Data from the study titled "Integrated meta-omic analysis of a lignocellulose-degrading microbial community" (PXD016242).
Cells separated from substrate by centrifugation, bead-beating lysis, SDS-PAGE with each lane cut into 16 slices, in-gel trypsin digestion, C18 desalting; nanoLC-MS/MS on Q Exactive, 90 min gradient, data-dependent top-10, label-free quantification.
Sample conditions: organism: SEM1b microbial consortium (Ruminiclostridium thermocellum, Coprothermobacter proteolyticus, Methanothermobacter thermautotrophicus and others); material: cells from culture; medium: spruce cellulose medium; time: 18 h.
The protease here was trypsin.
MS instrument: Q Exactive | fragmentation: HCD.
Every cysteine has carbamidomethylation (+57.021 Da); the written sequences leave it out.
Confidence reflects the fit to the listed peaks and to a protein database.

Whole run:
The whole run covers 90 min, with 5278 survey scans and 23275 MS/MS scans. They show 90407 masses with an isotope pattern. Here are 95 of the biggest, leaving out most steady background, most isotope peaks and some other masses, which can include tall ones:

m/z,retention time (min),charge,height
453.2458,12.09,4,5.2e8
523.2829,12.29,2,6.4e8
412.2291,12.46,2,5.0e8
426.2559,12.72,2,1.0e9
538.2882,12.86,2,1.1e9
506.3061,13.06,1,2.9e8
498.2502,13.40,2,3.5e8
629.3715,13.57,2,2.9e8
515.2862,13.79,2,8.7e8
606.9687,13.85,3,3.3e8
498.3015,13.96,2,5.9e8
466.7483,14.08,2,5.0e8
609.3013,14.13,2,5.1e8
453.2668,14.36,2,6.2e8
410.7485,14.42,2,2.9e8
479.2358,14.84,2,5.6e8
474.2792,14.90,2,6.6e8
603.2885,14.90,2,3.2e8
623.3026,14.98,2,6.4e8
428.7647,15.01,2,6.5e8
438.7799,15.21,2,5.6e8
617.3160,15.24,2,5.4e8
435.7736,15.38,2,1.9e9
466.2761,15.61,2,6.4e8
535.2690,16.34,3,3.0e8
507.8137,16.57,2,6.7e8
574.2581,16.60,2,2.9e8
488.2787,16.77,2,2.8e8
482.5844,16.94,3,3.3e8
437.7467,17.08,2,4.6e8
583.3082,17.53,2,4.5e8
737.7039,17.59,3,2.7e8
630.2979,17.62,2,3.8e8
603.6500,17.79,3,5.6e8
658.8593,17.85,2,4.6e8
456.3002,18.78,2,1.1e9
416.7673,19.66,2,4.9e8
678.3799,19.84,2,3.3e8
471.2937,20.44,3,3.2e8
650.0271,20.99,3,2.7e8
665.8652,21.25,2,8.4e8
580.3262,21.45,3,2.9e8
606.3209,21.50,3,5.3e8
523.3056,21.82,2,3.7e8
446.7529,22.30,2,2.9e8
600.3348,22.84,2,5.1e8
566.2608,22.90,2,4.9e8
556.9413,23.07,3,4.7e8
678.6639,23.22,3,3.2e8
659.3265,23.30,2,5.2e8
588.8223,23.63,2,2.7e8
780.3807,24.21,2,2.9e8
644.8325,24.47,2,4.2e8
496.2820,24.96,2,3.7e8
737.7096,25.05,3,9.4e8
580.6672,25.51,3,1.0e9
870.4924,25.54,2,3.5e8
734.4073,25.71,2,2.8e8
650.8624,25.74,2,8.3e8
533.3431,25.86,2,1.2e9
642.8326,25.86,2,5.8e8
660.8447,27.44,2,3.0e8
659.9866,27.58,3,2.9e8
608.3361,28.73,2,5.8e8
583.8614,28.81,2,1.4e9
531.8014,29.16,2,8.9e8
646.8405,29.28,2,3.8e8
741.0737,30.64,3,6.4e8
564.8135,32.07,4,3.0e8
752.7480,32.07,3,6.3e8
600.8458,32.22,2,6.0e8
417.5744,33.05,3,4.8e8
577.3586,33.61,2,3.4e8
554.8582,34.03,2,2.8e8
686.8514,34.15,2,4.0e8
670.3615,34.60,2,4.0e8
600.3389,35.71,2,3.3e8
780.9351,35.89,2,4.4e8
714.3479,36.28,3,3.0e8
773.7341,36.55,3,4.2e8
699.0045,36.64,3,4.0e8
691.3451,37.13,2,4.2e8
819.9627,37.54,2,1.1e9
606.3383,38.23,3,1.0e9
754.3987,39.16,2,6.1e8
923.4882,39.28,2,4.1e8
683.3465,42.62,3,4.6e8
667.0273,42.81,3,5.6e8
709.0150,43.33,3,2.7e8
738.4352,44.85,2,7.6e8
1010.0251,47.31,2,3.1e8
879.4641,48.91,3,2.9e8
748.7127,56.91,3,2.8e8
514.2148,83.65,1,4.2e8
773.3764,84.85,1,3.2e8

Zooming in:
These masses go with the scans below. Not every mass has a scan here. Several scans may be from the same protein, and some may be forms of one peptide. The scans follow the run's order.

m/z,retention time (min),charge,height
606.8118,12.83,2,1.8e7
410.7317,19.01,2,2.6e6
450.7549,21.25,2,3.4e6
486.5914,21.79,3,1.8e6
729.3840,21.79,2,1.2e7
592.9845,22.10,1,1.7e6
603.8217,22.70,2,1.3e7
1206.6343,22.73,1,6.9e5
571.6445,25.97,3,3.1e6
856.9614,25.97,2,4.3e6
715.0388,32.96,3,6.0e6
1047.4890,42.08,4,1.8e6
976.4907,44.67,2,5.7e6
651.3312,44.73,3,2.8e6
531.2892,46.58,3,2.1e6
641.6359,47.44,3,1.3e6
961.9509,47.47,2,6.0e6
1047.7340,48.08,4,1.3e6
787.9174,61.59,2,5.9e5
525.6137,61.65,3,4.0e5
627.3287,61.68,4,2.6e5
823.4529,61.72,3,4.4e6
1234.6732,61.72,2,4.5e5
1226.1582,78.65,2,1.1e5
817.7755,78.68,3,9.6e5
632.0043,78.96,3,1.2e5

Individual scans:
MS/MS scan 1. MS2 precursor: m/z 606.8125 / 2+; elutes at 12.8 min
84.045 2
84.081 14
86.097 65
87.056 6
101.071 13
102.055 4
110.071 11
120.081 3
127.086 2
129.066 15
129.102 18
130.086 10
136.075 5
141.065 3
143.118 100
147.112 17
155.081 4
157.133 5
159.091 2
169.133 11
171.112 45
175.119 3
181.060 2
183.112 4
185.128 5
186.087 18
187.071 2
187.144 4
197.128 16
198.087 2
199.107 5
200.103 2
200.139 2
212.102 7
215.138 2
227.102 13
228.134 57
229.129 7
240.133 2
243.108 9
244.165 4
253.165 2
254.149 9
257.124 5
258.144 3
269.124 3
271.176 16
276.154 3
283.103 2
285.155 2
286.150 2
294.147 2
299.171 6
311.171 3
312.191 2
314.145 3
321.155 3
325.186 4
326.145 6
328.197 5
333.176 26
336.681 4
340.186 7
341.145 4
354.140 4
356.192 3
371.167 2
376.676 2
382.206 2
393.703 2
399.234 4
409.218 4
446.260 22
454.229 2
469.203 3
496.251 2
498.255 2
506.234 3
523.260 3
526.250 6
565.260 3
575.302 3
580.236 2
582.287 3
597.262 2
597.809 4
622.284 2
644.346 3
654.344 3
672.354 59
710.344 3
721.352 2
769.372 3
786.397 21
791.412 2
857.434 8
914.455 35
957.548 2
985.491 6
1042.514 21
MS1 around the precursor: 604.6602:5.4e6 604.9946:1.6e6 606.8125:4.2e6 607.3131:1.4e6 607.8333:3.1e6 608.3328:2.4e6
Best candidate: GLGAGANPEIGEK [0.99]
Matched peaks:
- Imm-E-H2O, 84.045
- Imm-K-NH3, 84.081
- Imm-L/I, 86.097
- Imm-N, 87.056
- GA-CO internal, 101.071
- Imm-E, 102.055
- GA internal, 129.066
- y_1-H2O, 129.102
- y_1-NH3, 130.086
- a_2, 143.118
- y_1, 147.112
- b_2, 171.112
- AN internal, 186.087
- GE internal, 187.071
- PE-CO internal, 199.107
- AGA internal, 200.103
- a_3, 200.139
- NP internal, 212.102
- PE internal, 227.102
- b_3, 228.134
- GAN internal, 243.108
- GAGA internal, 257.124
- y_2-H2O, 258.144
- a_4, 271.176
- y_2, 276.154
- b_4, 299.171
- AGAN internal, 314.145
- a_5, 328.197
- y_3, 333.176
- y_6++, 336.681
- PEI internal, 340.186
- NPE internal, 341.145
- b_5, 356.192
- y_7++, 393.703
- b_6-H2O, 409.218
- y_4, 446.260
- NPEI internal, 454.229
- b_7-H2O, 523.260
- PEIGE internal, 526.250
- y_5, 575.302
- parent-H2O++, 597.809
- y_6-H2O, 654.344
- y_6, 672.354
- y_7-NH3, 769.372
- y_7, 786.397
- y_8, 857.434
- y_9, 914.455
- y_10, 985.491
- y_11, 1042.514

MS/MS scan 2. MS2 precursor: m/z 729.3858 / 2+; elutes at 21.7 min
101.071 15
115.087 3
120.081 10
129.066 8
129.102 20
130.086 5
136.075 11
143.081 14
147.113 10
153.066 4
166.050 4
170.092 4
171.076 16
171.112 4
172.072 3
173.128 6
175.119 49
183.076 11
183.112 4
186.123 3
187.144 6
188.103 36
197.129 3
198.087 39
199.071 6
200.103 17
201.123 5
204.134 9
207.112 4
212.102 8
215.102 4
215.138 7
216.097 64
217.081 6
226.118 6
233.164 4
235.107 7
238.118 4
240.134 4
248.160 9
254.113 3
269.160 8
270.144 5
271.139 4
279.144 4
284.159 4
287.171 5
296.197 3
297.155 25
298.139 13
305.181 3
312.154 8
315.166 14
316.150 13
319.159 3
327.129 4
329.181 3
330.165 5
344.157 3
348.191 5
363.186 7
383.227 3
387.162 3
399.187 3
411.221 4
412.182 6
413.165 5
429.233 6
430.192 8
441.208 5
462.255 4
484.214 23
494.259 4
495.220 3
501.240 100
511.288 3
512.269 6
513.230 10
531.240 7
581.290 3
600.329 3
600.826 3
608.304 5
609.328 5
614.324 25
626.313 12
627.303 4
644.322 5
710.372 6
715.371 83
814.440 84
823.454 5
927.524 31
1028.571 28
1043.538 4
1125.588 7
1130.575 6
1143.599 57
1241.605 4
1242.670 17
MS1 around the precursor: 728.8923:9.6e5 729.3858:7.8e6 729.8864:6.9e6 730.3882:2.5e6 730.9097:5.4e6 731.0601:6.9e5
Best candidate: NTVDTLVTIPNDR [0.99]
Matched peaks:
- TV-CO internal, 173.128
- y_1, 175.119
- TV-H2O internal, 183.112
- TL-CO internal, 187.144
- a_2, 188.103
- TL-H2O internal, 197.129
- b_2-H2O, 198.087
- b_2-NH3, 199.071
- TV internal, 201.123
- PN internal, 212.102
- VD internal, 215.102
- TL internal, 215.138
- b_2, 216.097
- DT internal, 217.081
- a_3, 287.171
- b_3-H2O, 297.155
- b_3-NH3, 298.139
- DTL-H2O internal, 312.154
- b_3, 315.166
- TVD internal, 316.150
- PND internal, 327.129
- DTL internal, 330.165
- y_3-NH3, 387.162
- b_4-H2O, 412.182
- b_4-NH3, 413.165
- VDTL internal, 429.233
- b_4, 430.192
- y_4-NH3, 484.214
- y_4, 501.240
- b_5-H2O, 513.230
- b_5, 531.240
- y_5, 614.324
- b_6-H2O, 626.313
- b_6-NH3, 627.303
- b_6, 644.322
- y_6, 715.371
- y_7, 814.440
- y_8, 927.524
- y_9, 1028.571
- y_10-H2O, 1125.588
- y_10, 1143.599
- y_11, 1242.670

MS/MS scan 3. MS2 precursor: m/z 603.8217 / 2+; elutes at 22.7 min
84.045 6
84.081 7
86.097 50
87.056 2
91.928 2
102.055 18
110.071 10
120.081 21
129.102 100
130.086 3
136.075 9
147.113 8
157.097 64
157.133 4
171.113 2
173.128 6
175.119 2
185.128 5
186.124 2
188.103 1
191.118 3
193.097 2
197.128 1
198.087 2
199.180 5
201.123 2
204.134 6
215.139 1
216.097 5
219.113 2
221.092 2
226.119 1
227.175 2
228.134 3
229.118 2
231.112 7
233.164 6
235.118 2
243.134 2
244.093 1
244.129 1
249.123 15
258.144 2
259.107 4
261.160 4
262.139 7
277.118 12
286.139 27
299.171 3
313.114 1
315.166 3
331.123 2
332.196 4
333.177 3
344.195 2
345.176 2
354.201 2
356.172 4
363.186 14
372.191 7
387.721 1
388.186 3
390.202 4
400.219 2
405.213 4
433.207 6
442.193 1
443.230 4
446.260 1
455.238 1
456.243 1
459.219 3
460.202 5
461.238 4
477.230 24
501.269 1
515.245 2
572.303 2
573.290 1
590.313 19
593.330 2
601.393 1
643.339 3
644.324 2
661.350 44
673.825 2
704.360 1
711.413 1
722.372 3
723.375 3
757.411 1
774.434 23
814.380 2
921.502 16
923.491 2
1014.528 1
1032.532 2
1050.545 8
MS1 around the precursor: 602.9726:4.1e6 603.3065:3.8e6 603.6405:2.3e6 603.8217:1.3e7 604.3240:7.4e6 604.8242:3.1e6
Best candidate: GVEFIAINTDK [0.99]
Matched peaks:
- Imm-E-H2O, 84.045
- Imm-K-NH3, 84.081
- Imm-L/I, 86.097
- Imm-N, 87.056
- Imm-E, 102.055
- Imm-F, 120.081
- a_2, 129.102
- y_1-NH3, 130.086
- y_1, 147.113
- b_2, 157.097
- IA-CO internal, 157.133
- IA internal, 185.128
- NT-CO internal, 188.103
- NT-H2O internal, 198.087
- VE-CO internal, 201.123
- NT internal, 216.097
- IN internal, 228.134
- VE internal, 229.118
- FI-CO internal, 233.164
- y_2-H2O, 244.129
- EF-CO internal, 249.123
- a_3, 258.144
- EF-H2O internal, 259.107
- FI internal, 261.160
- y_2, 262.139
- EF internal, 277.118
- b_3, 286.139
- AIN internal, 299.171
- NTD-H2O internal, 313.114
- NTD internal, 331.123
- FIA internal, 332.196
- y_3-H2O, 345.176
- y_3, 363.186
- EFI-H2O internal, 372.191
- y_7++, 387.721
- EFI internal, 390.202
- AINT internal, 400.219
- a_4, 405.213
- b_4, 433.207
- y_4-H2O, 459.219
- y_4-NH3, 460.202
- EFIA internal, 461.238
- y_4, 477.230
- y_5-H2O, 572.303
- y_5-NH3, 573.290
- y_5, 590.313
- y_6-H2O, 643.339
- y_6-NH3, 644.324
- y_6, 661.350
- y_7-NH3, 757.411
- y_7, 774.434
- y_8, 921.502
- y_9-H2O, 1032.532
- y_9, 1050.545
Probably co-isolated: FAHVSTGGGASLEFLEGK, 3+, precursor 602.97. Ions: y_2 204.134, b_2 219.113, y_3 333.177, b_3 356.172, y_4 446.260, b_4 455.238, y_5 593.330, y_6 722.372, b_9 814.380

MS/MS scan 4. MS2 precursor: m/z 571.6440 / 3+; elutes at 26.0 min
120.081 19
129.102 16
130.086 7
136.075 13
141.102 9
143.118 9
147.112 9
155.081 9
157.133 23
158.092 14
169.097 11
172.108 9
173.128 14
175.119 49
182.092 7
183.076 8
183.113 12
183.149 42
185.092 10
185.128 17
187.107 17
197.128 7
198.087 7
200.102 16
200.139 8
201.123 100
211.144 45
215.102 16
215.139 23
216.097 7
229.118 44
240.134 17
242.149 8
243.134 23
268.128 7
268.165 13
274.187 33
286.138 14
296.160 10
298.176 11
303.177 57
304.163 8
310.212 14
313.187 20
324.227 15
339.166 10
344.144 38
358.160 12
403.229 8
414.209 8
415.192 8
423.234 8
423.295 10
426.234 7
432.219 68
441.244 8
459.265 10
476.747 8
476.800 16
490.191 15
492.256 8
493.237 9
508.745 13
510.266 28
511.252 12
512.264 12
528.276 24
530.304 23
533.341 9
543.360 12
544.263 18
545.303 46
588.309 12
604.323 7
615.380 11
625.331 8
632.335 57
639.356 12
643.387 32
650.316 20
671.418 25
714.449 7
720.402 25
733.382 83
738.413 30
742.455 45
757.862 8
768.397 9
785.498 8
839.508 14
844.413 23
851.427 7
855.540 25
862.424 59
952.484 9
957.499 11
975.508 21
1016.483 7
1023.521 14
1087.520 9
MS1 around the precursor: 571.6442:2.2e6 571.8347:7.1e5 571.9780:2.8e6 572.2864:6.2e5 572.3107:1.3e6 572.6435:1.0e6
Best candidate: QAIQSPLLETSIEGAR [0.99]
Matched peaks:
- y_1-NH3, 158.092
- a_2, 172.108
- y_1, 175.119
- b_2-H2O, 182.092
- b_2-NH3, 183.076
- b_2, 200.102
- b_3-NH3, 296.160
- SPL internal, 298.176
- y_3, 303.177
- b_3, 313.187
- PLL internal, 324.227
- y_4-H2O, 414.209
- y_4-NH3, 415.192
- b_4-H2O, 423.234
- IQSP internal, 426.234
- y_4, 432.219
- b_4, 441.244
- b_5-H2O, 510.266
- b_5-NH3, 511.252
- b_5, 528.276
- y_5, 545.303
- b_6, 625.331
- y_6, 632.335
- b_7-H2O, 720.402
- y_7, 733.382
- b_7, 738.413
- y_8-H2O, 844.413
- y_8, 862.424
- y_9-H2O, 957.499
- y_9, 975.508

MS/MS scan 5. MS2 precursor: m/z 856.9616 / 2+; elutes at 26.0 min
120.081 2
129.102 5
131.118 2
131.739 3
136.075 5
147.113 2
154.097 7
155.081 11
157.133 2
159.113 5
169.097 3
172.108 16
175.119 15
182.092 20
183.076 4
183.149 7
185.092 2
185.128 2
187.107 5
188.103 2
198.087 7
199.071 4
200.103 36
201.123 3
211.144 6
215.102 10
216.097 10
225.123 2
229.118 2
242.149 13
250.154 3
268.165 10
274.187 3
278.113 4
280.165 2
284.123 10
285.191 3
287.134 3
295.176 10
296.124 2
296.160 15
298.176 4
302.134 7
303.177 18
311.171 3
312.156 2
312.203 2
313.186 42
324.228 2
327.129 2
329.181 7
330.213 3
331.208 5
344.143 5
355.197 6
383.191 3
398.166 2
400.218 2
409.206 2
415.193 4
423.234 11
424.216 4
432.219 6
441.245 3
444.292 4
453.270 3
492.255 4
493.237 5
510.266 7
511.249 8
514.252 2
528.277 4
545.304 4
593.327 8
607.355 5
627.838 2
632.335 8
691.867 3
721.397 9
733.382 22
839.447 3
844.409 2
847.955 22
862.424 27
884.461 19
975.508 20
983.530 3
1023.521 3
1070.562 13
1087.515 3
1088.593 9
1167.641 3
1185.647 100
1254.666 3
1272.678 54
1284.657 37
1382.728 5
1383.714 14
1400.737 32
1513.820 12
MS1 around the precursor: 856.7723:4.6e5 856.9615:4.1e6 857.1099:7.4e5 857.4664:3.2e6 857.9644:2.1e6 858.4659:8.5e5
The same neutral mass as scan 4, in a different charge state and at about the same time. The peaks in common include scan 4's y_1, y_3, y_4, y_5, y_6, y_7, y_8 and y_9.
Best candidate: QAIQSPLLETSIEGAR [0.99]
Matched peaks:
- AI-CO internal, 157.133
- a_2, 172.108
- y_1, 175.119
- b_2-H2O, 182.092
- b_2-NH3, 183.076
- PL-CO internal, 183.149
- SP internal, 185.092
- AI internal, 185.128
- QS-CO internal, 188.103
- QS-H2O internal, 198.087
- b_2, 200.103
- SI internal, 201.123
- PL internal, 211.144
- QS internal, 216.097
- IQ internal, 242.149
- SPL-H2O internal, 280.165
- a_3, 285.191
- b_3-H2O, 295.176
- b_3-NH3, 296.160
- SPL internal, 298.176
- y_3, 303.177
- IQS-H2O internal, 311.171
- b_3, 313.186
- PLL internal, 324.228
- IQS internal, 329.181
- AIQS internal, 400.218
- y_4-NH3, 415.193
- b_4-H2O, 423.234
- b_4-NH3, 424.216
- y_4, 432.219
- b_4, 441.245
- PLLE internal, 453.270
- b_5-H2O, 510.266
- b_5-NH3, 511.249
- b_5, 528.277
- y_5, 545.304
- y_11++, 593.327
- y_12-H2O++, 627.838
- y_6, 632.335
- y_13-H2O++, 691.867
- y_7, 733.382
- y_8-H2O, 844.409
- parent-H2O++, 847.955
- y_8, 862.424
- y_9, 975.508
- y_10, 1088.593
- y_11-H2O, 1167.641
- y_11, 1185.647
- y_12-H2O, 1254.666
- y_12, 1272.678
- y_13-H2O, 1382.728
- y_13-NH3, 1383.714
- y_13, 1400.737
- y_14, 1513.820

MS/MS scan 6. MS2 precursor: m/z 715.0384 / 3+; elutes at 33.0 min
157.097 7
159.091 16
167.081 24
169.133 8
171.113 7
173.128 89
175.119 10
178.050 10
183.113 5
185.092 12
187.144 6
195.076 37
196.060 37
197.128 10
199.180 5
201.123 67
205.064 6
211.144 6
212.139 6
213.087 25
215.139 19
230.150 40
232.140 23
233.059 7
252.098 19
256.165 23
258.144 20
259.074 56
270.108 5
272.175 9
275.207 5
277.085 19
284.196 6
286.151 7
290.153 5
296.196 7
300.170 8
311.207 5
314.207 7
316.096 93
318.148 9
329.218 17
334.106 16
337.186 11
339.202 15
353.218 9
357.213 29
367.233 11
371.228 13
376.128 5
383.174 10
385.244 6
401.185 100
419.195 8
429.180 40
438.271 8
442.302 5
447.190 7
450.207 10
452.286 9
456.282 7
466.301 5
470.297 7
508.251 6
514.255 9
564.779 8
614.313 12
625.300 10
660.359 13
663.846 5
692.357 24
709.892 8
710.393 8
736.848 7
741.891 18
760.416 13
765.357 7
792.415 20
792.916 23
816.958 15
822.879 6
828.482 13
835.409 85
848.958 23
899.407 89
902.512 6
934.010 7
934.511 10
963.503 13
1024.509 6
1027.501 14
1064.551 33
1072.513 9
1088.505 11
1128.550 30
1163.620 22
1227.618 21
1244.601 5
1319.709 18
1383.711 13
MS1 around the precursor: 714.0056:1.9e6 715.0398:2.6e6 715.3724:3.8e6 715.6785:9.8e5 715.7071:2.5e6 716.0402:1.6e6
Best candidate: EM[+15.9949]GILTVGVVTKPFM[+15.9949]FEGR [0.99]
Matched peaks:
- y_1, 175.119
- b_2-CH4SO, 213.087
- y_2, 232.140
- VGV internal, 256.165
- TVG internal, 258.144
- b_2-H2O, 259.074
- b_3-CH4SO, 270.108
- b_2, 277.085
- GIL internal, 284.196
- LTV-H2O internal, 296.196
- VTK-H2O internal, 311.207
- LTV internal, 314.207
- b_3-H2O, 316.096
- M[+15.9949]GI internal, 318.148
- VTK internal, 329.218
- b_3, 334.106
- TVGV internal, 357.213
- LTVG internal, 371.228
- GILT internal, 385.244
- a_4, 419.195
- b_4-H2O, 429.180
- b_4, 447.190
- y_7++, 450.207
- y_4, 508.251
- y_8++, 514.255
- y_9++, 564.779
- y_10++, 614.313
- y_12-CH4SO++, 660.359
- y_11++, 663.846
- y_12++, 692.357
- y_13-CH4SO++, 709.892
- y_13-CH4SO++ 13C, 710.393
- y_13++, 741.891
- y_14-CH4SO++, 760.416
- y_14++, 792.415
- y_14++ 13C, 792.916
- y_15-CH4SO++, 816.958
- y_7-CH4SO, 835.409
- y_15++, 848.958
- y_7, 899.407
- y_17++, 934.010
- y_17++ 13C, 934.511
- y_8-CH4SO, 963.503
- y_8, 1027.501
- y_9-CH4SO, 1064.551
- y_9, 1128.550
- y_10-CH4SO, 1163.620
- y_10, 1227.618
- y_12-CH4SO, 1319.709
- y_12, 1383.711

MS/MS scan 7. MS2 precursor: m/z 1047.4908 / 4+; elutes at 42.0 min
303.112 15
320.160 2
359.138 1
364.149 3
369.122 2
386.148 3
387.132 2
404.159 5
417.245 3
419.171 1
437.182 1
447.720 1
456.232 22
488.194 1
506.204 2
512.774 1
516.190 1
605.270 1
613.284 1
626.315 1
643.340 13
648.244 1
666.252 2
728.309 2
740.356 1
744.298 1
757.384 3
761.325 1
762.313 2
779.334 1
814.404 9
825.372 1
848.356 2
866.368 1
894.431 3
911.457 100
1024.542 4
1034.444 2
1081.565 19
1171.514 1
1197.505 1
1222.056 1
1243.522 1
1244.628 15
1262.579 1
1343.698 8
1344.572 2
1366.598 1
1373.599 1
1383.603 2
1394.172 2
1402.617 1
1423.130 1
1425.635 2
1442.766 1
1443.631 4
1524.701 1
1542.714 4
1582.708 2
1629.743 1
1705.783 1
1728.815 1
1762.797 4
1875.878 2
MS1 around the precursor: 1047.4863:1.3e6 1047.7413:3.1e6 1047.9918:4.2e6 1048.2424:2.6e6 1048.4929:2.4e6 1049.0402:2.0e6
Best candidate: NGMTFDLSWYSVPKEEEDKEEETVVYGIPGNPELER [0.90]
Matched peaks:
- b_3, 303.112
- VYG internal, 320.160
- TFD internal, 364.149
- b_4-H2O, 386.148
- b_4-NH3, 387.132
- b_4, 404.159
- y_3, 417.245
- SWY-H2O internal, 419.171
- SWY internal, 437.182
- y_8-NH3++, 447.720
- y_8++, 456.232
- y_9++, 512.774
- PKEEE internal, 613.284
- y_5-NH3, 626.315
- y_5, 643.340
- b_6-H2O, 648.244
- b_6, 666.252
- PKEEED internal, 728.309
- y_6-NH3, 740.356
- y_6, 757.384
- b_7-H2O, 761.325
- b_7-NH3, 762.313
- b_7, 779.334
- y_7, 814.404
- b_8-H2O, 848.356
- b_8, 866.368
- y_8-NH3, 894.431
- y_8, 911.457
- y_9, 1024.542
- b_9-H2O, 1034.444
- y_10, 1081.565
- b_10-H2O, 1197.505
- y_11, 1244.628
- y_12, 1343.698
- b_12-H2O, 1383.603
- y_13, 1442.766
- b_28-H2O++, 1629.743

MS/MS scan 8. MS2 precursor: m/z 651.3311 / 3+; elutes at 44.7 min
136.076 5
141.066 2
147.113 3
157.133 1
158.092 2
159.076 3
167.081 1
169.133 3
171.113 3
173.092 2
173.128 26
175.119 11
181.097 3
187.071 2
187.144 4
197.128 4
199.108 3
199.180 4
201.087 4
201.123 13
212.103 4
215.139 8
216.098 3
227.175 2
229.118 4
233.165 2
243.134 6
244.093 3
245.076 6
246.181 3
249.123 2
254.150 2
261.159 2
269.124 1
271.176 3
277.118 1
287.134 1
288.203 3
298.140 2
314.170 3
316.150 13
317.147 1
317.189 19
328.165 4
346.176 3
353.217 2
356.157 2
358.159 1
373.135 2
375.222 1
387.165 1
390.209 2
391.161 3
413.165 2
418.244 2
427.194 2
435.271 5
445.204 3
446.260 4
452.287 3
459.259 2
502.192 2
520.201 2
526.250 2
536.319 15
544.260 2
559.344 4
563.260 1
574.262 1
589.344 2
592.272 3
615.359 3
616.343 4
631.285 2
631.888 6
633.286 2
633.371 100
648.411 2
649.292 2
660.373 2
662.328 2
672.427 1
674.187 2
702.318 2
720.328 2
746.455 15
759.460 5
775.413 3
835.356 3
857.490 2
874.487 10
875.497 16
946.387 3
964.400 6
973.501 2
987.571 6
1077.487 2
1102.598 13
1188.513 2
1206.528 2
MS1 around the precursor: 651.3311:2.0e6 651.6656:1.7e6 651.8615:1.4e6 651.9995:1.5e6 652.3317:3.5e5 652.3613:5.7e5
Best candidate: ASASQFGADELEIPTFLR [0.99]
Matched peaks:
- b_2-H2O, 141.066
- y_1-NH3, 158.092
- b_2, 159.076
- PT-CO internal, 171.113
- y_1, 175.119
- PT-H2O internal, 181.097
- AD internal, 187.071
- PT internal, 199.108
- b_3-H2O, 212.103
- EL-CO internal, 215.139
- SQ internal, 216.098
- FL-CO internal, 233.165
- EL internal, 243.134
- GAD internal, 244.093
- DE internal, 245.076
- TF internal, 249.123
- FL internal, 261.159
- ASQ-H2O internal, 269.124
- y_2-NH3, 271.176
- ASQ internal, 287.134
- y_2, 288.203
- b_4, 317.147
- y_5++, 317.189
- PTF-H2O internal, 328.165
- PTF internal, 346.176
- DEL internal, 358.159
- GADE internal, 373.135
- FGAD internal, 391.161
- y_3-NH3, 418.244
- b_5-H2O, 427.194
- y_3, 435.271
- b_5, 445.204
- IPTF internal, 459.259
- y_4, 536.319
- b_6-H2O, 574.262
- b_6, 592.272
- y_5-H2O, 615.359
- y_5-NH3, 616.343
- b_7-H2O, 631.285
- y_5, 633.371
- b_7, 649.292
- b_8-H2O, 702.318
- b_8, 720.328
- y_6, 746.455
- b_9, 835.356
- y_7-H2O, 857.490
- y_7, 875.497
- b_10-H2O, 946.387
- b_10, 964.400
- b_11, 1077.487
- b_12-H2O, 1188.513
- b_12, 1206.528
Probably co-isolated: SLDLDSIIAEVK, 2+, precursor 651.86. Ions: y_1 147.113, b_2 201.123, y_2 246.181, b_3 316.150, y_3 375.222, y_4 446.260, b_5 544.260, y_5 559.344, y_6 672.427, y_7 759.460, y_8 874.487, y_9 987.571, y_10 1102.598

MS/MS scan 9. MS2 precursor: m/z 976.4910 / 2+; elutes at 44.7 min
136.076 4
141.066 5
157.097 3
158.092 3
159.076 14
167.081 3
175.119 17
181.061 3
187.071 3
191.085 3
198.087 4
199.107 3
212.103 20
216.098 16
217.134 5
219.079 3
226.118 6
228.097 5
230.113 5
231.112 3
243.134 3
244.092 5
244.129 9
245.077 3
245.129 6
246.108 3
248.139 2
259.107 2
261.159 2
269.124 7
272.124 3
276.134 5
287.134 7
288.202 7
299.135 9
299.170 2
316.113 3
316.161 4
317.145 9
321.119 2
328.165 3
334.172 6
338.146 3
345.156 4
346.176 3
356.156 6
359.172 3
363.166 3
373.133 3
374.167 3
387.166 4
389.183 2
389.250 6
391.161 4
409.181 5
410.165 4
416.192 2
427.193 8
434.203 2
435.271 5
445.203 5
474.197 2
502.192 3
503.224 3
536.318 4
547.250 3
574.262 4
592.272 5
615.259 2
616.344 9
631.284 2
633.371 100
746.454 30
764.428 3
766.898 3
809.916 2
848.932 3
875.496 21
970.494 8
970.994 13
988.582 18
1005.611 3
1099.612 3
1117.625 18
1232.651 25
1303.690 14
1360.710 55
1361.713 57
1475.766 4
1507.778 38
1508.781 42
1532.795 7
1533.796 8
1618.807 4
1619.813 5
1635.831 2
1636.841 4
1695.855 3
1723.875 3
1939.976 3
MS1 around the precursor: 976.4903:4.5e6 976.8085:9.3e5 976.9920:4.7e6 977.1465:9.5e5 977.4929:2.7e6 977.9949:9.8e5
Same neutral mass as scan 8, in a different charge state and at about the same time. Recurring here: scan 8's b_6, y_1, y_2, y_3, y_4, y_5, y_6 and y_7.
Best candidate: ASASQFGADELEIPTFLR [0.99]
Matched peaks:
- b_2-H2O, 141.066
- y_1-NH3, 158.092
- b_2, 159.076
- y_1, 175.119
- AD internal, 187.071
- SQ-H2O internal, 198.087
- PT internal, 199.107
- b_3-H2O, 212.103
- SQ internal, 216.098
- SAS-H2O internal, 228.097
- b_3, 230.113
- EL internal, 243.134
- GAD internal, 244.092
- DE internal, 245.077
- SAS internal, 246.108
- QF-CO internal, 248.139
- FL internal, 261.159
- ASQ-H2O internal, 269.124
- QF internal, 276.134
- ASQ internal, 287.134
- y_2, 288.202
- b_4-H2O, 299.135
- ADE internal, 316.113
- b_4, 317.145
- PTF-H2O internal, 328.165
- SQF-H2O internal, 345.156
- PTF internal, 346.176
- SQF internal, 363.166
- GADE internal, 373.133
- SASQ internal, 374.167
- FGAD internal, 391.161
- b_5-H2O, 427.193
- ASQF internal, 434.203
- y_3, 435.271
- b_5, 445.203
- y_4, 536.318
- b_6-H2O, 574.262
- b_6, 592.272
- y_5-NH3, 616.344
- b_7-H2O, 631.284
- y_5, 633.371
- y_6, 746.454
- y_7, 875.496
- y_8, 988.582
- y_9-H2O, 1099.612
- y_9, 1117.625
- y_10, 1232.651
- y_11, 1303.690
- y_12, 1360.710
- y_12 13C, 1361.713
- y_13, 1507.778
- y_13 13C, 1508.781
- y_14-NH3, 1618.807
- y_14-NH3 13C, 1619.813
- y_14, 1635.831
- y_14 13C, 1636.841

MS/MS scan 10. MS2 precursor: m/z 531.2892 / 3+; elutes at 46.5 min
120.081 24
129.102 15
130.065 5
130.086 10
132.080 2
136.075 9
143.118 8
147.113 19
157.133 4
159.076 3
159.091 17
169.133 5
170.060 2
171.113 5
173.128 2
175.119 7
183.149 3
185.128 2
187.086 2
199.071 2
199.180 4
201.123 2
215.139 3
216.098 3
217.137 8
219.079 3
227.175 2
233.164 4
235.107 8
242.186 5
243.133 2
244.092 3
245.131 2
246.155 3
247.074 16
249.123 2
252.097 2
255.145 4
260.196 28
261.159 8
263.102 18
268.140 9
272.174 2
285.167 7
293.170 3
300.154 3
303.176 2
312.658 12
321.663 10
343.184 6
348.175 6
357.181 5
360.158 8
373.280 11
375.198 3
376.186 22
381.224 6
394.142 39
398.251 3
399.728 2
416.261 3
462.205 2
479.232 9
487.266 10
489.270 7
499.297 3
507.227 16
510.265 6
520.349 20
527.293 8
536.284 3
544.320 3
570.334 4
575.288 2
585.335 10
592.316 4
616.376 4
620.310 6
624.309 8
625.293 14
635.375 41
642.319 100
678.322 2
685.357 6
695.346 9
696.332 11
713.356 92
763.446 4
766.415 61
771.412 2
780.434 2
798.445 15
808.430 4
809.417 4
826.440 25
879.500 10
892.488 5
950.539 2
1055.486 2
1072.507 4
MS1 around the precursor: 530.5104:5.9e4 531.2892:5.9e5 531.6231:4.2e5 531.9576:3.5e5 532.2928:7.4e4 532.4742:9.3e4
Best candidate: QRIEDALMDFLLK [0.99]
Matched peaks:
- Imm-F, 120.081
- y_1-H2O, 129.102
- y_1-NH3, 130.086
- y_1, 147.113
- AL-CO internal, 157.133
- AL internal, 185.128
- LL-CO internal, 199.180
- IE-CO internal, 215.139
- LM-CO internal, 217.137
- MD-CO internal, 219.079
- LL internal, 227.175
- FL-CO internal, 233.164
- DF-CO internal, 235.107
- y_2-H2O, 242.186
- IE internal, 243.133
- LM internal, 245.131
- MD internal, 247.074
- b_4-H2O++, 255.145
- y_2, 260.196
- FL internal, 261.159
- DF internal, 263.102
- b_2-NH3, 268.140
- b_2, 285.167
- DAL internal, 300.154
- b_5-H2O++, 312.658
- b_5++, 321.663
- b_6-H2O++, 348.175
- b_6++, 357.181
- LMD internal, 360.158
- y_3, 373.280
- y_6-NH3++, 375.198
- DFL internal, 376.186
- b_3-NH3, 381.224
- MDF internal, 394.142
- b_3, 398.251
- DFLL internal, 489.270
- a_4, 499.297
- LMDF internal, 507.227
- b_4-NH3, 510.265
- y_4, 520.349
- b_4, 527.293
- b_5-H2O, 624.309
- b_5-NH3, 625.293
- y_5, 635.375
- b_5, 642.319
- a_6, 685.357
- b_6-H2O, 695.346
- b_6-NH3, 696.332
- b_6, 713.356
- y_6, 766.415
- a_7, 798.445
- b_7-H2O, 808.430
- b_7-NH3, 809.417
- b_7, 826.440
- y_7, 879.500
- y_8, 950.539
- b_9-NH3, 1055.486
- b_9, 1072.507

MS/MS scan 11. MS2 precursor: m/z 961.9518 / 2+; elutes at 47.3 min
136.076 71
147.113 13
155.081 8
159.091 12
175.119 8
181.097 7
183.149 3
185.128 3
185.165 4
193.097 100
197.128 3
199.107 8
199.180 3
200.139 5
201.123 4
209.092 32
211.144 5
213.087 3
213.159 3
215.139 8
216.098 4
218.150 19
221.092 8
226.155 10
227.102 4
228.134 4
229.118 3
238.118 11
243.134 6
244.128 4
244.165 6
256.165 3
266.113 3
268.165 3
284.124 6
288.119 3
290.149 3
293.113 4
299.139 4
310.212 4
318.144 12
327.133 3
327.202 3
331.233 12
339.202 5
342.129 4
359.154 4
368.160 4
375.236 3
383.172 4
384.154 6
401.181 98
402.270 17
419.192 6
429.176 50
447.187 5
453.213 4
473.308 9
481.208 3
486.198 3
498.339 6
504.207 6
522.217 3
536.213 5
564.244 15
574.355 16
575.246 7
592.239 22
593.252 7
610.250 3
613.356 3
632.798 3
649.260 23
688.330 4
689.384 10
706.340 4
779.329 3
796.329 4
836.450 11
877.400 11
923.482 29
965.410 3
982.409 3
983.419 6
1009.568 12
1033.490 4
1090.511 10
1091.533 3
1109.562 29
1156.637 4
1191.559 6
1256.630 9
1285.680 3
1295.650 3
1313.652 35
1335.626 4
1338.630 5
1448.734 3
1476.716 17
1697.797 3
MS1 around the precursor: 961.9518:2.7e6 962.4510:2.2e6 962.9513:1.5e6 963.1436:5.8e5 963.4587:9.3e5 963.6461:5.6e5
Best candidate: EPGYYGFWSFDTAALAK [0.99]
Matched peaks:
- Imm-Y, 136.076
- y_1, 147.113
- PG internal, 155.081
- Imm-W, 159.091
- AL internal, 185.128
- GY-CO internal, 193.097
- a_2, 199.107
- y_2-H2O, 200.139
- y_2-NH3, 201.123
- b_2-H2O, 209.092
- y_2, 218.150
- GY internal, 221.092
- b_2, 227.102
- TAA internal, 244.128
- AAL internal, 256.165
- b_3-H2O, 266.113
- b_3, 284.124
- DTA internal, 288.119
- YY-CO internal, 299.139
- PGY internal, 318.144
- YY internal, 327.133
- AALA internal, 327.202
- y_3, 331.233
- DTAA internal, 359.154
- YGF internal, 368.160
- GYY internal, 384.154
- y_4, 402.270
- a_4, 419.192
- b_4-H2O, 429.176
- b_4, 447.187
- y_5, 473.308
- PGYY internal, 481.208
- WSFD internal, 536.213
- y_6, 574.355
- b_5-H2O, 592.239
- b_5, 610.250
- b_6-H2O, 649.260
- y_7, 689.384
- b_7-H2O, 796.329
- y_8, 836.450
- y_9, 923.482
- b_8-H2O, 982.409
- y_10, 1109.562
- y_11, 1256.630
- y_12-H2O, 1295.650
- y_12, 1313.652
- y_13, 1476.716

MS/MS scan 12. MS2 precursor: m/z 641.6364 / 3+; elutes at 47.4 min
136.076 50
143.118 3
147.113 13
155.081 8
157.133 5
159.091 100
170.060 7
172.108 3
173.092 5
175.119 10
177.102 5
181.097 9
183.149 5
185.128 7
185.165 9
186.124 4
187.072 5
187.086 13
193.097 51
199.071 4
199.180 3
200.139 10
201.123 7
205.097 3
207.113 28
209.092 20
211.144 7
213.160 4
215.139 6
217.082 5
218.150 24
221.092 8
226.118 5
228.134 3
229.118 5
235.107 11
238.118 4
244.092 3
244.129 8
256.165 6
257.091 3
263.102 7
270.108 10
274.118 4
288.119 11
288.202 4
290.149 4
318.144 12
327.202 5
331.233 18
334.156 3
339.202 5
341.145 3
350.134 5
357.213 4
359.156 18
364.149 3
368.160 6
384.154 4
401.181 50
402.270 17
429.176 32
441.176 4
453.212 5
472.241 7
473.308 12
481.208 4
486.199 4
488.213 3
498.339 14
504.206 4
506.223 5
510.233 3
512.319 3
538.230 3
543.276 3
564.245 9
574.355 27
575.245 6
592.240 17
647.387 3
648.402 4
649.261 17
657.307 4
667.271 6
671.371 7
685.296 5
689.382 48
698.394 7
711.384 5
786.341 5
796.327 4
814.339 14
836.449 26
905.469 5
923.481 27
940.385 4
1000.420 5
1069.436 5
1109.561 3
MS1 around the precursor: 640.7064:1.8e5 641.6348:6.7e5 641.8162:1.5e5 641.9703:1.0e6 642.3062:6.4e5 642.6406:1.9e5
The same neutral mass as scan 11, at another charge and at about the same time. Recurring here: that scan's y_3, y_4, y_5, y_6, y_7, y_8, y_9 and y_10.
Best candidate: EPGYYGFWSFDTAALAK [0.99]
Matched peaks:
- Imm-Y, 136.076
- y_1, 147.113
- PG internal, 155.081
- AL-CO internal, 157.133
- Imm-W, 159.091
- TA internal, 173.092
- GF-CO internal, 177.102
- AL internal, 185.128
- GY-CO internal, 193.097
- DT-H2O internal, 199.071
- y_2-H2O, 200.139
- y_2-NH3, 201.123
- GF internal, 205.097
- SF-CO internal, 207.113
- b_2-H2O, 209.092
- DT internal, 217.082
- y_2, 218.150
- GY internal, 221.092
- TAA-H2O internal, 226.118
- SF internal, 235.107
- TAA internal, 244.129
- AAL internal, 256.165
- FD internal, 263.102
- DTA-H2O internal, 270.108
- WS internal, 274.118
- DTA internal, 288.119
- PGY internal, 318.144
- AALA internal, 327.202
- y_3, 331.233
- FW internal, 334.156
- SFD internal, 350.134
- TAAL internal, 357.213
- DTAA internal, 359.156
- FDT internal, 364.149
- YGF internal, 368.160
- GYY internal, 384.154
- y_4, 402.270
- b_4-H2O, 429.176
- GYYG internal, 441.176
- y_5, 473.308
- PGYY internal, 481.208
- PGYYG internal, 538.230
- y_6, 574.355
- b_5-H2O, 592.240
- b_6-H2O, 649.261
- b_6, 667.271
- y_7-H2O, 671.371
- PGYYGF internal, 685.296
- y_7, 689.382
- a_7, 786.341
- b_7-H2O, 796.327
- b_7, 814.339
- y_8, 836.449
- y_9-H2O, 905.469
- y_9, 923.481
- b_8, 1000.420
- b_9-H2O, 1069.436
- y_10, 1109.561

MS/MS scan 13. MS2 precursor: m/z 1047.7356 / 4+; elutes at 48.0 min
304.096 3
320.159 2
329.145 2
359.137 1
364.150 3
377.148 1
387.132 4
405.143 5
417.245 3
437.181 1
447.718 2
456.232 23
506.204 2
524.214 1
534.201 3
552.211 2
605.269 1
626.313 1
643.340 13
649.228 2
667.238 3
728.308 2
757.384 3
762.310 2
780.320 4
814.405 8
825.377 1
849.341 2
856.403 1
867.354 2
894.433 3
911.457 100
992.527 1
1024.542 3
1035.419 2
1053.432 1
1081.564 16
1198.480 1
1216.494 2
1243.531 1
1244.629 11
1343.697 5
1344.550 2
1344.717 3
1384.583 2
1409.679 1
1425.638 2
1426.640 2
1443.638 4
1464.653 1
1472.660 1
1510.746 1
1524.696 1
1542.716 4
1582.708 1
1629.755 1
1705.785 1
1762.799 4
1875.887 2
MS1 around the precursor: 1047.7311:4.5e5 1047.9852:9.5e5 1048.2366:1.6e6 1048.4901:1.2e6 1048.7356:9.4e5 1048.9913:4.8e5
Compared with scan 7, the neutral mass is about 0.98 Da heavier. The peaks in common include scan 7's y_6, y_7, y_8, y_8++, y_9, y_10, y_11 and y_12. Shifted by that mass: scan 7's b_3 to 304.096, b_4 to 405.143, b_6 to 667.238, b_7 to 780.320, b_8 to 867.354.
Best candidate: N[+0.9840]GMTFDLSWYSVPKEEEDKEEETVVYGIPGNPELER [0.90]
Matched peaks:
- b_3, 304.096
- VYG internal, 320.159
- TFD internal, 364.150
- a_4, 377.148
- b_4-H2O, 387.132
- b_4, 405.143
- y_3, 417.245
- SWY internal, 437.181
- y_8-NH3++, 447.718
- y_8++, 456.232
- a_5, 524.214
- b_5-H2O, 534.201
- b_5, 552.211
- y_5-NH3, 626.313
- y_5, 643.340
- b_6-H2O, 649.228
- b_6, 667.238
- PKEEED internal, 728.308
- y_6, 757.384
- b_7-H2O, 762.310
- b_7, 780.320
- y_7, 814.405
- b_8-H2O, 849.341
- b_8, 867.354
- y_8-NH3, 894.433
- y_8, 911.457
- y_9, 1024.542
- b_9-H2O, 1035.419
- b_9, 1053.432
- y_10, 1081.564
- b_10-H2O, 1198.480
- b_10, 1216.494
- y_11, 1244.629
- y_12, 1343.697
- b_12-H2O, 1384.583
- b_25++, 1472.660
- b_27++, 1582.708

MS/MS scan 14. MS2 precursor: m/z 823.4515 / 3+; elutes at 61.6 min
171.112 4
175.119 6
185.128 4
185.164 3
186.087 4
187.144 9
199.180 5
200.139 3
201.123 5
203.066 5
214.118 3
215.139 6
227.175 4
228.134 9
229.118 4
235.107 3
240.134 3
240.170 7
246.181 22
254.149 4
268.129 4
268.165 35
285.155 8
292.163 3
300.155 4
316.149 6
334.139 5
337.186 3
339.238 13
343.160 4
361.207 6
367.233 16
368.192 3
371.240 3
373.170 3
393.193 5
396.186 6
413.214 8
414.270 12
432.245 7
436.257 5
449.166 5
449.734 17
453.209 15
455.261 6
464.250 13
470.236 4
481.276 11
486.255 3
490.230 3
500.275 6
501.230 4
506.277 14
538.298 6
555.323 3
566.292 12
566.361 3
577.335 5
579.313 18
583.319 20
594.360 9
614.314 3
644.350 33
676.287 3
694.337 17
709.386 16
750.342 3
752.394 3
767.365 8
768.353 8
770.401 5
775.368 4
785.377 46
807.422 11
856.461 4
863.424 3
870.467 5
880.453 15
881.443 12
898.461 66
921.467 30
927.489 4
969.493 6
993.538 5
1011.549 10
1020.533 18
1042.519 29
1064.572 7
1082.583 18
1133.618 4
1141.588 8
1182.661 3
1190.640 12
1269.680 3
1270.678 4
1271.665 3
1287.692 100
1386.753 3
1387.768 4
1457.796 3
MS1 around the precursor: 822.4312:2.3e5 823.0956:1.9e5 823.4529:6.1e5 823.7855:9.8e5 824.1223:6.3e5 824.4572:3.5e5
Best candidate: QGVQGISDLIAVPGLVNLDFADVK [0.99]
Matched peaks:
- GI internal, 171.112
- IA internal, 185.128
- b_2, 186.087
- LI-CO internal, 199.180
- VQ-CO internal, 200.139
- IS internal, 201.123
- SD internal, 203.066
- VN internal, 214.118
- LI internal, 227.175
- VQ internal, 228.134
- DL internal, 229.118
- y_2, 246.181
- VPG internal, 254.149
- b_3-NH3, 268.129
- AVP internal, 268.165
- b_3, 285.155
- ISD internal, 316.149
- DFA internal, 334.139
- NLD internal, 343.160
- y_3, 361.207
- VPGL internal, 367.233
- GISD internal, 373.170
- b_4-NH3, 396.186
- b_4, 413.214
- y_4, 432.245
- DFAD internal, 449.166
- b_5-NH3, 453.209
- b_5, 470.236
- PGLVN internal, 481.276
- NLDF internal, 490.230
- a_6, 555.323
- b_6-NH3, 566.292
- y_5, 579.313
- b_6, 583.319
- PGLVNL internal, 594.360
- y_12++, 644.350
- y_6, 694.337
- b_8-H2O, 767.365
- b_8-NH3, 768.353
- b_8, 785.377
- y_7, 807.422
- a_9, 870.467
- b_9-H2O, 880.453
- b_9-NH3, 881.443
- b_9, 898.461
- y_8, 921.467
- b_10-H2O, 993.538
- b_10, 1011.549
- y_9, 1020.533
- b_11-H2O, 1064.572
- b_11, 1082.583
- y_10, 1133.618
- y_11, 1190.640
- y_12-H2O, 1269.680
- y_12-H2O 13C, 1270.678
- y_12, 1287.692
- y_13, 1386.753
- y_13 13C, 1387.768
- y_14, 1457.796

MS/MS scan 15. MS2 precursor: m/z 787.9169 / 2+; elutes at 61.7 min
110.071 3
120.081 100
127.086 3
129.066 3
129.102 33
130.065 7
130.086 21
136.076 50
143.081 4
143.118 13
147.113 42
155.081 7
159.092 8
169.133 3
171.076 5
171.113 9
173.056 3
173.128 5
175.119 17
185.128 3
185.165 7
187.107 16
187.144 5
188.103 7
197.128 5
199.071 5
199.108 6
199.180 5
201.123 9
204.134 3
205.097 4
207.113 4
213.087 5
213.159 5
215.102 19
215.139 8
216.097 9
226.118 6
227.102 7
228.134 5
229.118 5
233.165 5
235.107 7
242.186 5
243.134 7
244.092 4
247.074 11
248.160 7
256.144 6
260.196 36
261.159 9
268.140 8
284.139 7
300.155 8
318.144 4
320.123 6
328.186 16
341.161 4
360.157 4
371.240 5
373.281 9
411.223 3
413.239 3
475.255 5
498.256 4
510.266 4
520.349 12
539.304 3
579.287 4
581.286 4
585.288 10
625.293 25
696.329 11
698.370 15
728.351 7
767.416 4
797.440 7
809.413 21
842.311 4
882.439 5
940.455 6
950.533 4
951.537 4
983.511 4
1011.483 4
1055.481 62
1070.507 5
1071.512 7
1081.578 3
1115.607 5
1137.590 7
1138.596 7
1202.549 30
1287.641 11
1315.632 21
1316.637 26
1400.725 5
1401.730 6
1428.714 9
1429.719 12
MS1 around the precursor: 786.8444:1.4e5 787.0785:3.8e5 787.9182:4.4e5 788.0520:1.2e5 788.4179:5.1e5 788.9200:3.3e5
Relative to scan 10, this peptide measures about 17.03 Da lighter. The peaks in common include scan 10's y_1, y_2, y_3, y_4 and y_8. Shifted by that mass: scan 10's b_2 to 268.140, b_4 to 510.266, b_5 to 625.293, b_6 to 696.329, b_7 to 809.413.
Best candidate: [-17.0265]-QRIEDALMDFLLK [0.99]
Matched peaks:
- Imm-F, 120.081
- y_1-H2O, 129.102
- y_1-NH3, 130.086
- y_1, 147.113
- AL internal, 185.128
- IE-CO internal, 215.139
- FL-CO internal, 233.165
- y_2-H2O, 242.186
- IE internal, 243.134
- MD internal, 247.074
- y_2, 260.196
- FL internal, 261.159
- b_2, 268.140
- DAL internal, 300.155
- LMD internal, 360.157
- y_3, 373.281
- b_4, 510.266
- y_4, 520.349
- b_5, 625.293
- b_6, 696.329
- b_7, 809.413
- b_8, 940.455
- y_8, 950.533
- y_8 13C, 951.537
- b_9, 1055.481
- b_10, 1202.549
- a_11, 1287.641
- b_11, 1315.632
- b_11 13C, 1316.637
- a_12, 1400.725
- a_12 13C, 1401.730
- b_12, 1428.714
- b_12 13C, 1429.719

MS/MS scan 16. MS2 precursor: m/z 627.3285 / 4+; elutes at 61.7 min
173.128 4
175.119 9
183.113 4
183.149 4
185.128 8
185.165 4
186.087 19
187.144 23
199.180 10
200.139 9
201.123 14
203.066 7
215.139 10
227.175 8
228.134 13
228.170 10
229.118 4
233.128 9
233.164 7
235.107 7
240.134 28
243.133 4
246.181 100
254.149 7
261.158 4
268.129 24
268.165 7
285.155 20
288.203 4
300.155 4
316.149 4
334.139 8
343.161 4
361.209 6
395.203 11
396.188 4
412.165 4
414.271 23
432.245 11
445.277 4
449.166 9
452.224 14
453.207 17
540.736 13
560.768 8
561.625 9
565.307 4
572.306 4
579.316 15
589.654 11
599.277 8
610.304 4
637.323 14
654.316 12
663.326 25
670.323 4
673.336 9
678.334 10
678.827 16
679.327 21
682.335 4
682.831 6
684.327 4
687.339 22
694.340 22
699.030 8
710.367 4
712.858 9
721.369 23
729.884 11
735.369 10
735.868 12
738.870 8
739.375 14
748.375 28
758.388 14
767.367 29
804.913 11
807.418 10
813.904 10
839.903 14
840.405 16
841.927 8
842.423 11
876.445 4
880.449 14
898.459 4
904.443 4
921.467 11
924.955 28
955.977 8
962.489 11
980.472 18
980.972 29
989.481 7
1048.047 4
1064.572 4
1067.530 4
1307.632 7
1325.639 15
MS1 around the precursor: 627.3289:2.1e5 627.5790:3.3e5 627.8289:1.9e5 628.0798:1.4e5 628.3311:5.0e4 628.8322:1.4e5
Best candidate: unassigned

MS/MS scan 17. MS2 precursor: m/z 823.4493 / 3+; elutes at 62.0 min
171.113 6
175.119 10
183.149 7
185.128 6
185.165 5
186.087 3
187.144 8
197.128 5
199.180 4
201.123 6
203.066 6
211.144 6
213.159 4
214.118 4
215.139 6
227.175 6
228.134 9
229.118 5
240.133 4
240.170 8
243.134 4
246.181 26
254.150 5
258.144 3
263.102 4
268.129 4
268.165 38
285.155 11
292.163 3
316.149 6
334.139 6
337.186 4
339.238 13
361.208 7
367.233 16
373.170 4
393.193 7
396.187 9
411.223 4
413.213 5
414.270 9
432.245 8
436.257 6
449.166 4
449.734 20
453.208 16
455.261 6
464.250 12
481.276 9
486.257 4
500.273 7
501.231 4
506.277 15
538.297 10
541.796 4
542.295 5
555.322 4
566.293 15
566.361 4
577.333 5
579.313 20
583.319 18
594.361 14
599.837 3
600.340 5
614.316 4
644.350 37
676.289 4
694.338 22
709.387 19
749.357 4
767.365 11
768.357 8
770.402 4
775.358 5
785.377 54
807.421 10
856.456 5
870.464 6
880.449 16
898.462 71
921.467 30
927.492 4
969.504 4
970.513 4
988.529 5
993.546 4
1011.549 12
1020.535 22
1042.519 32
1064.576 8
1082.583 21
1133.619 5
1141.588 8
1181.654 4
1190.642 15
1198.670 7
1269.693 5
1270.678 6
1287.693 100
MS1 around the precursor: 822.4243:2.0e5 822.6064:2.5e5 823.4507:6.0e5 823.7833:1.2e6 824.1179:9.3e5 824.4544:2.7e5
The same precursor as scan 14 and at about the same time. Recurring here: scan 14's y_6, y_7, y_8, y_9, y_10, y_11, y_12 and y_12++.
Best candidate: QGVQGISDLIAVPGLVNLDFADVK [0.99]
Matched peaks:
- GI internal, 171.113
- IA internal, 185.128
- LV-CO internal, 185.165
- b_2, 186.087
- VP internal, 197.128
- LI-CO internal, 199.180
- IS internal, 201.123
- SD internal, 203.066
- LV internal, 213.159
- VN internal, 214.118
- LI internal, 227.175
- VQ internal, 228.134
- DL internal, 229.118
- GIS-H2O internal, 240.133
- y_2, 246.181
- VPG internal, 254.150
- GIS internal, 258.144
- DF internal, 263.102
- b_3-NH3, 268.129
- AVP internal, 268.165
- b_3, 285.155
- ISD internal, 316.149
- DFA internal, 334.139
- y_3, 361.208
- VPGL internal, 367.233
- GISD internal, 373.170
- b_4-NH3, 396.187
- b_4, 413.213
- y_4, 432.245
- DFAD internal, 449.166
- b_5-NH3, 453.208
- PGLVN internal, 481.276
- a_6, 555.322
- b_6-NH3, 566.293
- y_5, 579.313
- b_6, 583.319
- PGLVNL internal, 594.361
- y_12++, 644.350
- y_6, 694.338
- b_8-H2O, 767.365
- b_8-NH3, 768.357
- b_8, 785.377
- y_7, 807.421
- a_9, 870.464
- b_9-H2O, 880.449
- b_9, 898.462
- y_8, 921.467
- b_10, 1011.549
- y_9, 1020.535
- b_11-H2O, 1064.576
- b_11, 1082.583
- y_10, 1133.619
- b_12, 1181.654
- y_11, 1190.642
- y_12-H2O, 1269.693
- y_12, 1287.693

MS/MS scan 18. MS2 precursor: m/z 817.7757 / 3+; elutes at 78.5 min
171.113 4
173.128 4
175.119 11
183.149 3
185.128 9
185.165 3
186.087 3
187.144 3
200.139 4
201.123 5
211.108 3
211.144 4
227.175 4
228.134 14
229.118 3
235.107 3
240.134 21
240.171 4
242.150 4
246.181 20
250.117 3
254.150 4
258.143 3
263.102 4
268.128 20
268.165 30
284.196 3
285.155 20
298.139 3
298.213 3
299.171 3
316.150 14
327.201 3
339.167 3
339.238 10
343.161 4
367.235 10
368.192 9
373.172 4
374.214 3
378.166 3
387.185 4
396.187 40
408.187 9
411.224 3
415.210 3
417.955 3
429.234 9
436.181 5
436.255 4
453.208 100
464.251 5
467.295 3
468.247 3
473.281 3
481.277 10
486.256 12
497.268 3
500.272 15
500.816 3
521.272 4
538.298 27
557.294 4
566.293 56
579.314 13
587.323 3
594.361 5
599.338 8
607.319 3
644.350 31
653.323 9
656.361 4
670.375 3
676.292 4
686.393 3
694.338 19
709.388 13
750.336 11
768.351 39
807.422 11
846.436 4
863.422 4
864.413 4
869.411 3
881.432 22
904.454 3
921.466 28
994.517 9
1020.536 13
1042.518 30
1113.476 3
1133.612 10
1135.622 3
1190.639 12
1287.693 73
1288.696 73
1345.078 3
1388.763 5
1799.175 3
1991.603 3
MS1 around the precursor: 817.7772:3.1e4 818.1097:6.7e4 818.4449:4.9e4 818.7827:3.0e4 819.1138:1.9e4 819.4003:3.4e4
Against scan 17, this peptide measures about 17.02 Da lighter. Shared peaks include scan 17's y_6, y_7, y_8, y_9, y_10, y_11, y_12 and y_12++. Shifted by that mass: that scan's b_3 to 268.128, b_4 to 396.187, b_6 to 566.293, b_8 to 768.351, b_9 to 881.432.
Best candidate: [-17.0265]-QGVQGISDLIAVPGLVNLDFADVK [0.99]
Matched peaks:
- GI internal, 171.113
- IS-CO internal, 173.128
- IA internal, 185.128
- QG internal, 186.087
- VQ-CO internal, 200.139
- IS internal, 201.123
- LI internal, 227.175
- VQ internal, 228.134
- DL internal, 229.118
- DF-CO internal, 235.107
- a_3, 240.134
- y_2, 246.181
- b_3-H2O, 250.117
- VPG internal, 254.150
- GIS internal, 258.143
- DF internal, 263.102
- b_3, 268.128
- AVP internal, 268.165
- IAV internal, 284.196
- GVQ internal, 285.155
- ISD-H2O internal, 298.139
- LIA internal, 298.213
- QGI internal, 299.171
- ISD internal, 316.150
- LVN internal, 327.201
- NLD internal, 343.161
- VPGL internal, 367.235
- a_4, 368.192
- GISD internal, 373.172
- b_4, 396.187
- ISDL internal, 429.234
- b_5-NH3, 436.181
- b_5, 453.208
- PGLVN internal, 481.277
- a_6, 538.298
- b_6, 566.293
- y_5, 579.314
- PGLVNL internal, 594.361
- y_12++, 644.350
- b_7, 653.323
- y_6, 694.338
- b_8-H2O, 750.336
- b_8, 768.351
- y_7, 807.422
- b_9-H2O, 863.422
- b_9-NH3, 864.413
- b_9, 881.432
- y_8, 921.466
- b_10, 994.517
- y_9, 1020.536
- y_10, 1133.612
- y_11, 1190.639
- y_12, 1287.693
- y_12 13C, 1288.696

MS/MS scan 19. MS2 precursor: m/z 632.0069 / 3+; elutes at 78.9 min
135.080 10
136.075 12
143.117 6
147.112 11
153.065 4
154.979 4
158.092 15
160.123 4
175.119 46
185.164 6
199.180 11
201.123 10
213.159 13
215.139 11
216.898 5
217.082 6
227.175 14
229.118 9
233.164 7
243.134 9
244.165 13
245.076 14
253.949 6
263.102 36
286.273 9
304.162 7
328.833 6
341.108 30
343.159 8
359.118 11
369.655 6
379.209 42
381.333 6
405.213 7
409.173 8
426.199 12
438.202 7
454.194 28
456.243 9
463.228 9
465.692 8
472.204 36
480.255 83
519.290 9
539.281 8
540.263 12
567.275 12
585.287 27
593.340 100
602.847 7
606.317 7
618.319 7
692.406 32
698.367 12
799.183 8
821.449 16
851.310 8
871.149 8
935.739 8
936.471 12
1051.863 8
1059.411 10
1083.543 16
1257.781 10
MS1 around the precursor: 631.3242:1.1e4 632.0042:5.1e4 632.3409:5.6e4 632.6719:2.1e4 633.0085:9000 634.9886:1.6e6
Best candidate: ENDIILIFDEVITGFR [0.45] or ENDILLIFDEVITGFR [0.45]
The I/L forms fit the peaks equally well.
Matched peaks (top candidate):
- y_1-NH3, 158.092
- y_1, 175.119
- VI-CO internal, 185.164
- II-CO internal, 199.180
- DI-CO internal, 201.123
- VI internal, 213.159
- IT internal, 215.139
- DE-CO internal, 217.082
- II internal, 227.175
- DI internal, 229.118
- DE internal, 245.076
- FD internal, 263.102
- b_3-H2O, 341.108
- NDI internal, 343.159
- b_3, 359.118
- y_3, 379.209
- b_4-H2O, 454.194
- NDII internal, 456.243
- y_4-NH3, 463.228
- b_4, 472.204
- y_4, 480.255
- b_5-H2O, 567.275
- b_5, 585.287
- y_5, 593.340
- y_6, 692.406
- b_6, 698.367
- y_7, 821.449
- y_8, 936.471
- y_9, 1083.543

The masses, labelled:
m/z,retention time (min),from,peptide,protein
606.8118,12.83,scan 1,GLGAGANPEIGEK,ftsZ
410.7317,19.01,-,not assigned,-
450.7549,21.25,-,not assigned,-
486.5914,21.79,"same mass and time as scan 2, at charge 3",NTVDTLVTIPNDR,ftsZ
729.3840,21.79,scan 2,NTVDTLVTIPNDR,ftsZ
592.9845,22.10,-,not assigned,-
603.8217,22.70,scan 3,GVEFIAINTDK,ftsZ
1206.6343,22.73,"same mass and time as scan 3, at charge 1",GVEFIAINTDK,ftsZ
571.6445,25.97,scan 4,QAIQSPLLETSIEGAR,ftsZ
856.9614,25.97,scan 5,QAIQSPLLETSIEGAR,ftsZ
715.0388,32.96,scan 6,EM[+15.9949]GILTVGVVTKPFM[+15.9949]FEGR,ftsZ
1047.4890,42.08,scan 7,NGMTFDLSWYSVPKEEEDKEEETVVYGIPGNPELER,DUF1911 domain-containing protein (A3DJC5)
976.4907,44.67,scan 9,ASASQFGADELEIPTFLR,ftsZ
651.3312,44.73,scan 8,ASASQFGADELEIPTFLR,ftsZ
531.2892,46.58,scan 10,QRIEDALMDFLLK,DUF1911 domain-containing protein (A3DJC5)
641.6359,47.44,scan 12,EPGYYGFWSFDTAALAK,DUF1911 domain-containing protein (A3DJC5)
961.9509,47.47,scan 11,EPGYYGFWSFDTAALAK,DUF1911 domain-containing protein (A3DJC5)
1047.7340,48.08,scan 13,N[+0.9840]GMTFDLSWYSVPKEEEDKEEETVVYGIPGNPELER,DUF1911 domain-containing protein (A3DJC5)
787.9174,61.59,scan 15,[-17.0265]-QRIEDALMDFLLK,DUF1911 domain-containing protein (A3DJC5)
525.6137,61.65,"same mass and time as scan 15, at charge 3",[-17.0265]-QRIEDALMDFLLK,DUF1911 domain-containing protein (A3DJC5)
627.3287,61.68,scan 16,not assigned,-
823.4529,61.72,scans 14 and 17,QGVQGISDLIAVPGLVNLDFADVK,ftsZ
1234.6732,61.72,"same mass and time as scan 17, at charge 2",QGVQGISDLIAVPGLVNLDFADVK,ftsZ
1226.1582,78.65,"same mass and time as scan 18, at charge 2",[-17.0265]-QGVQGISDLIAVPGLVNLDFADVK,ftsZ
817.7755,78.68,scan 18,[-17.0265]-QGVQGISDLIAVPGLVNLDFADVK,ftsZ
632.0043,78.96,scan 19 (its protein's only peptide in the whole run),ENDIILIFDEVITGFR (I or L uncertain),hemL (rests on one peptide)

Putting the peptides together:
- Scans 1, 2, 3, 4, 5, 6, 8, 9, 14, 17 and 18: 7 peptides of Cell division protein FtsZ (ftsZ, A3DCK4, Acetivibrio thermocellus). These scans cover residues 49-59, 80-92, 135-153, 168-180, 204-227, 255-270 and 354-371 of its 376 residues.
- Scans 7, 10, 11, 12, 13 and 15: 3 peptides of DUF1911 domain-containing protein (Cthe_2855, A3DJC5, Acetivibrio thermocellus). These scans cover residues 130-142, 207-223 and 247-282 of its 412 residues.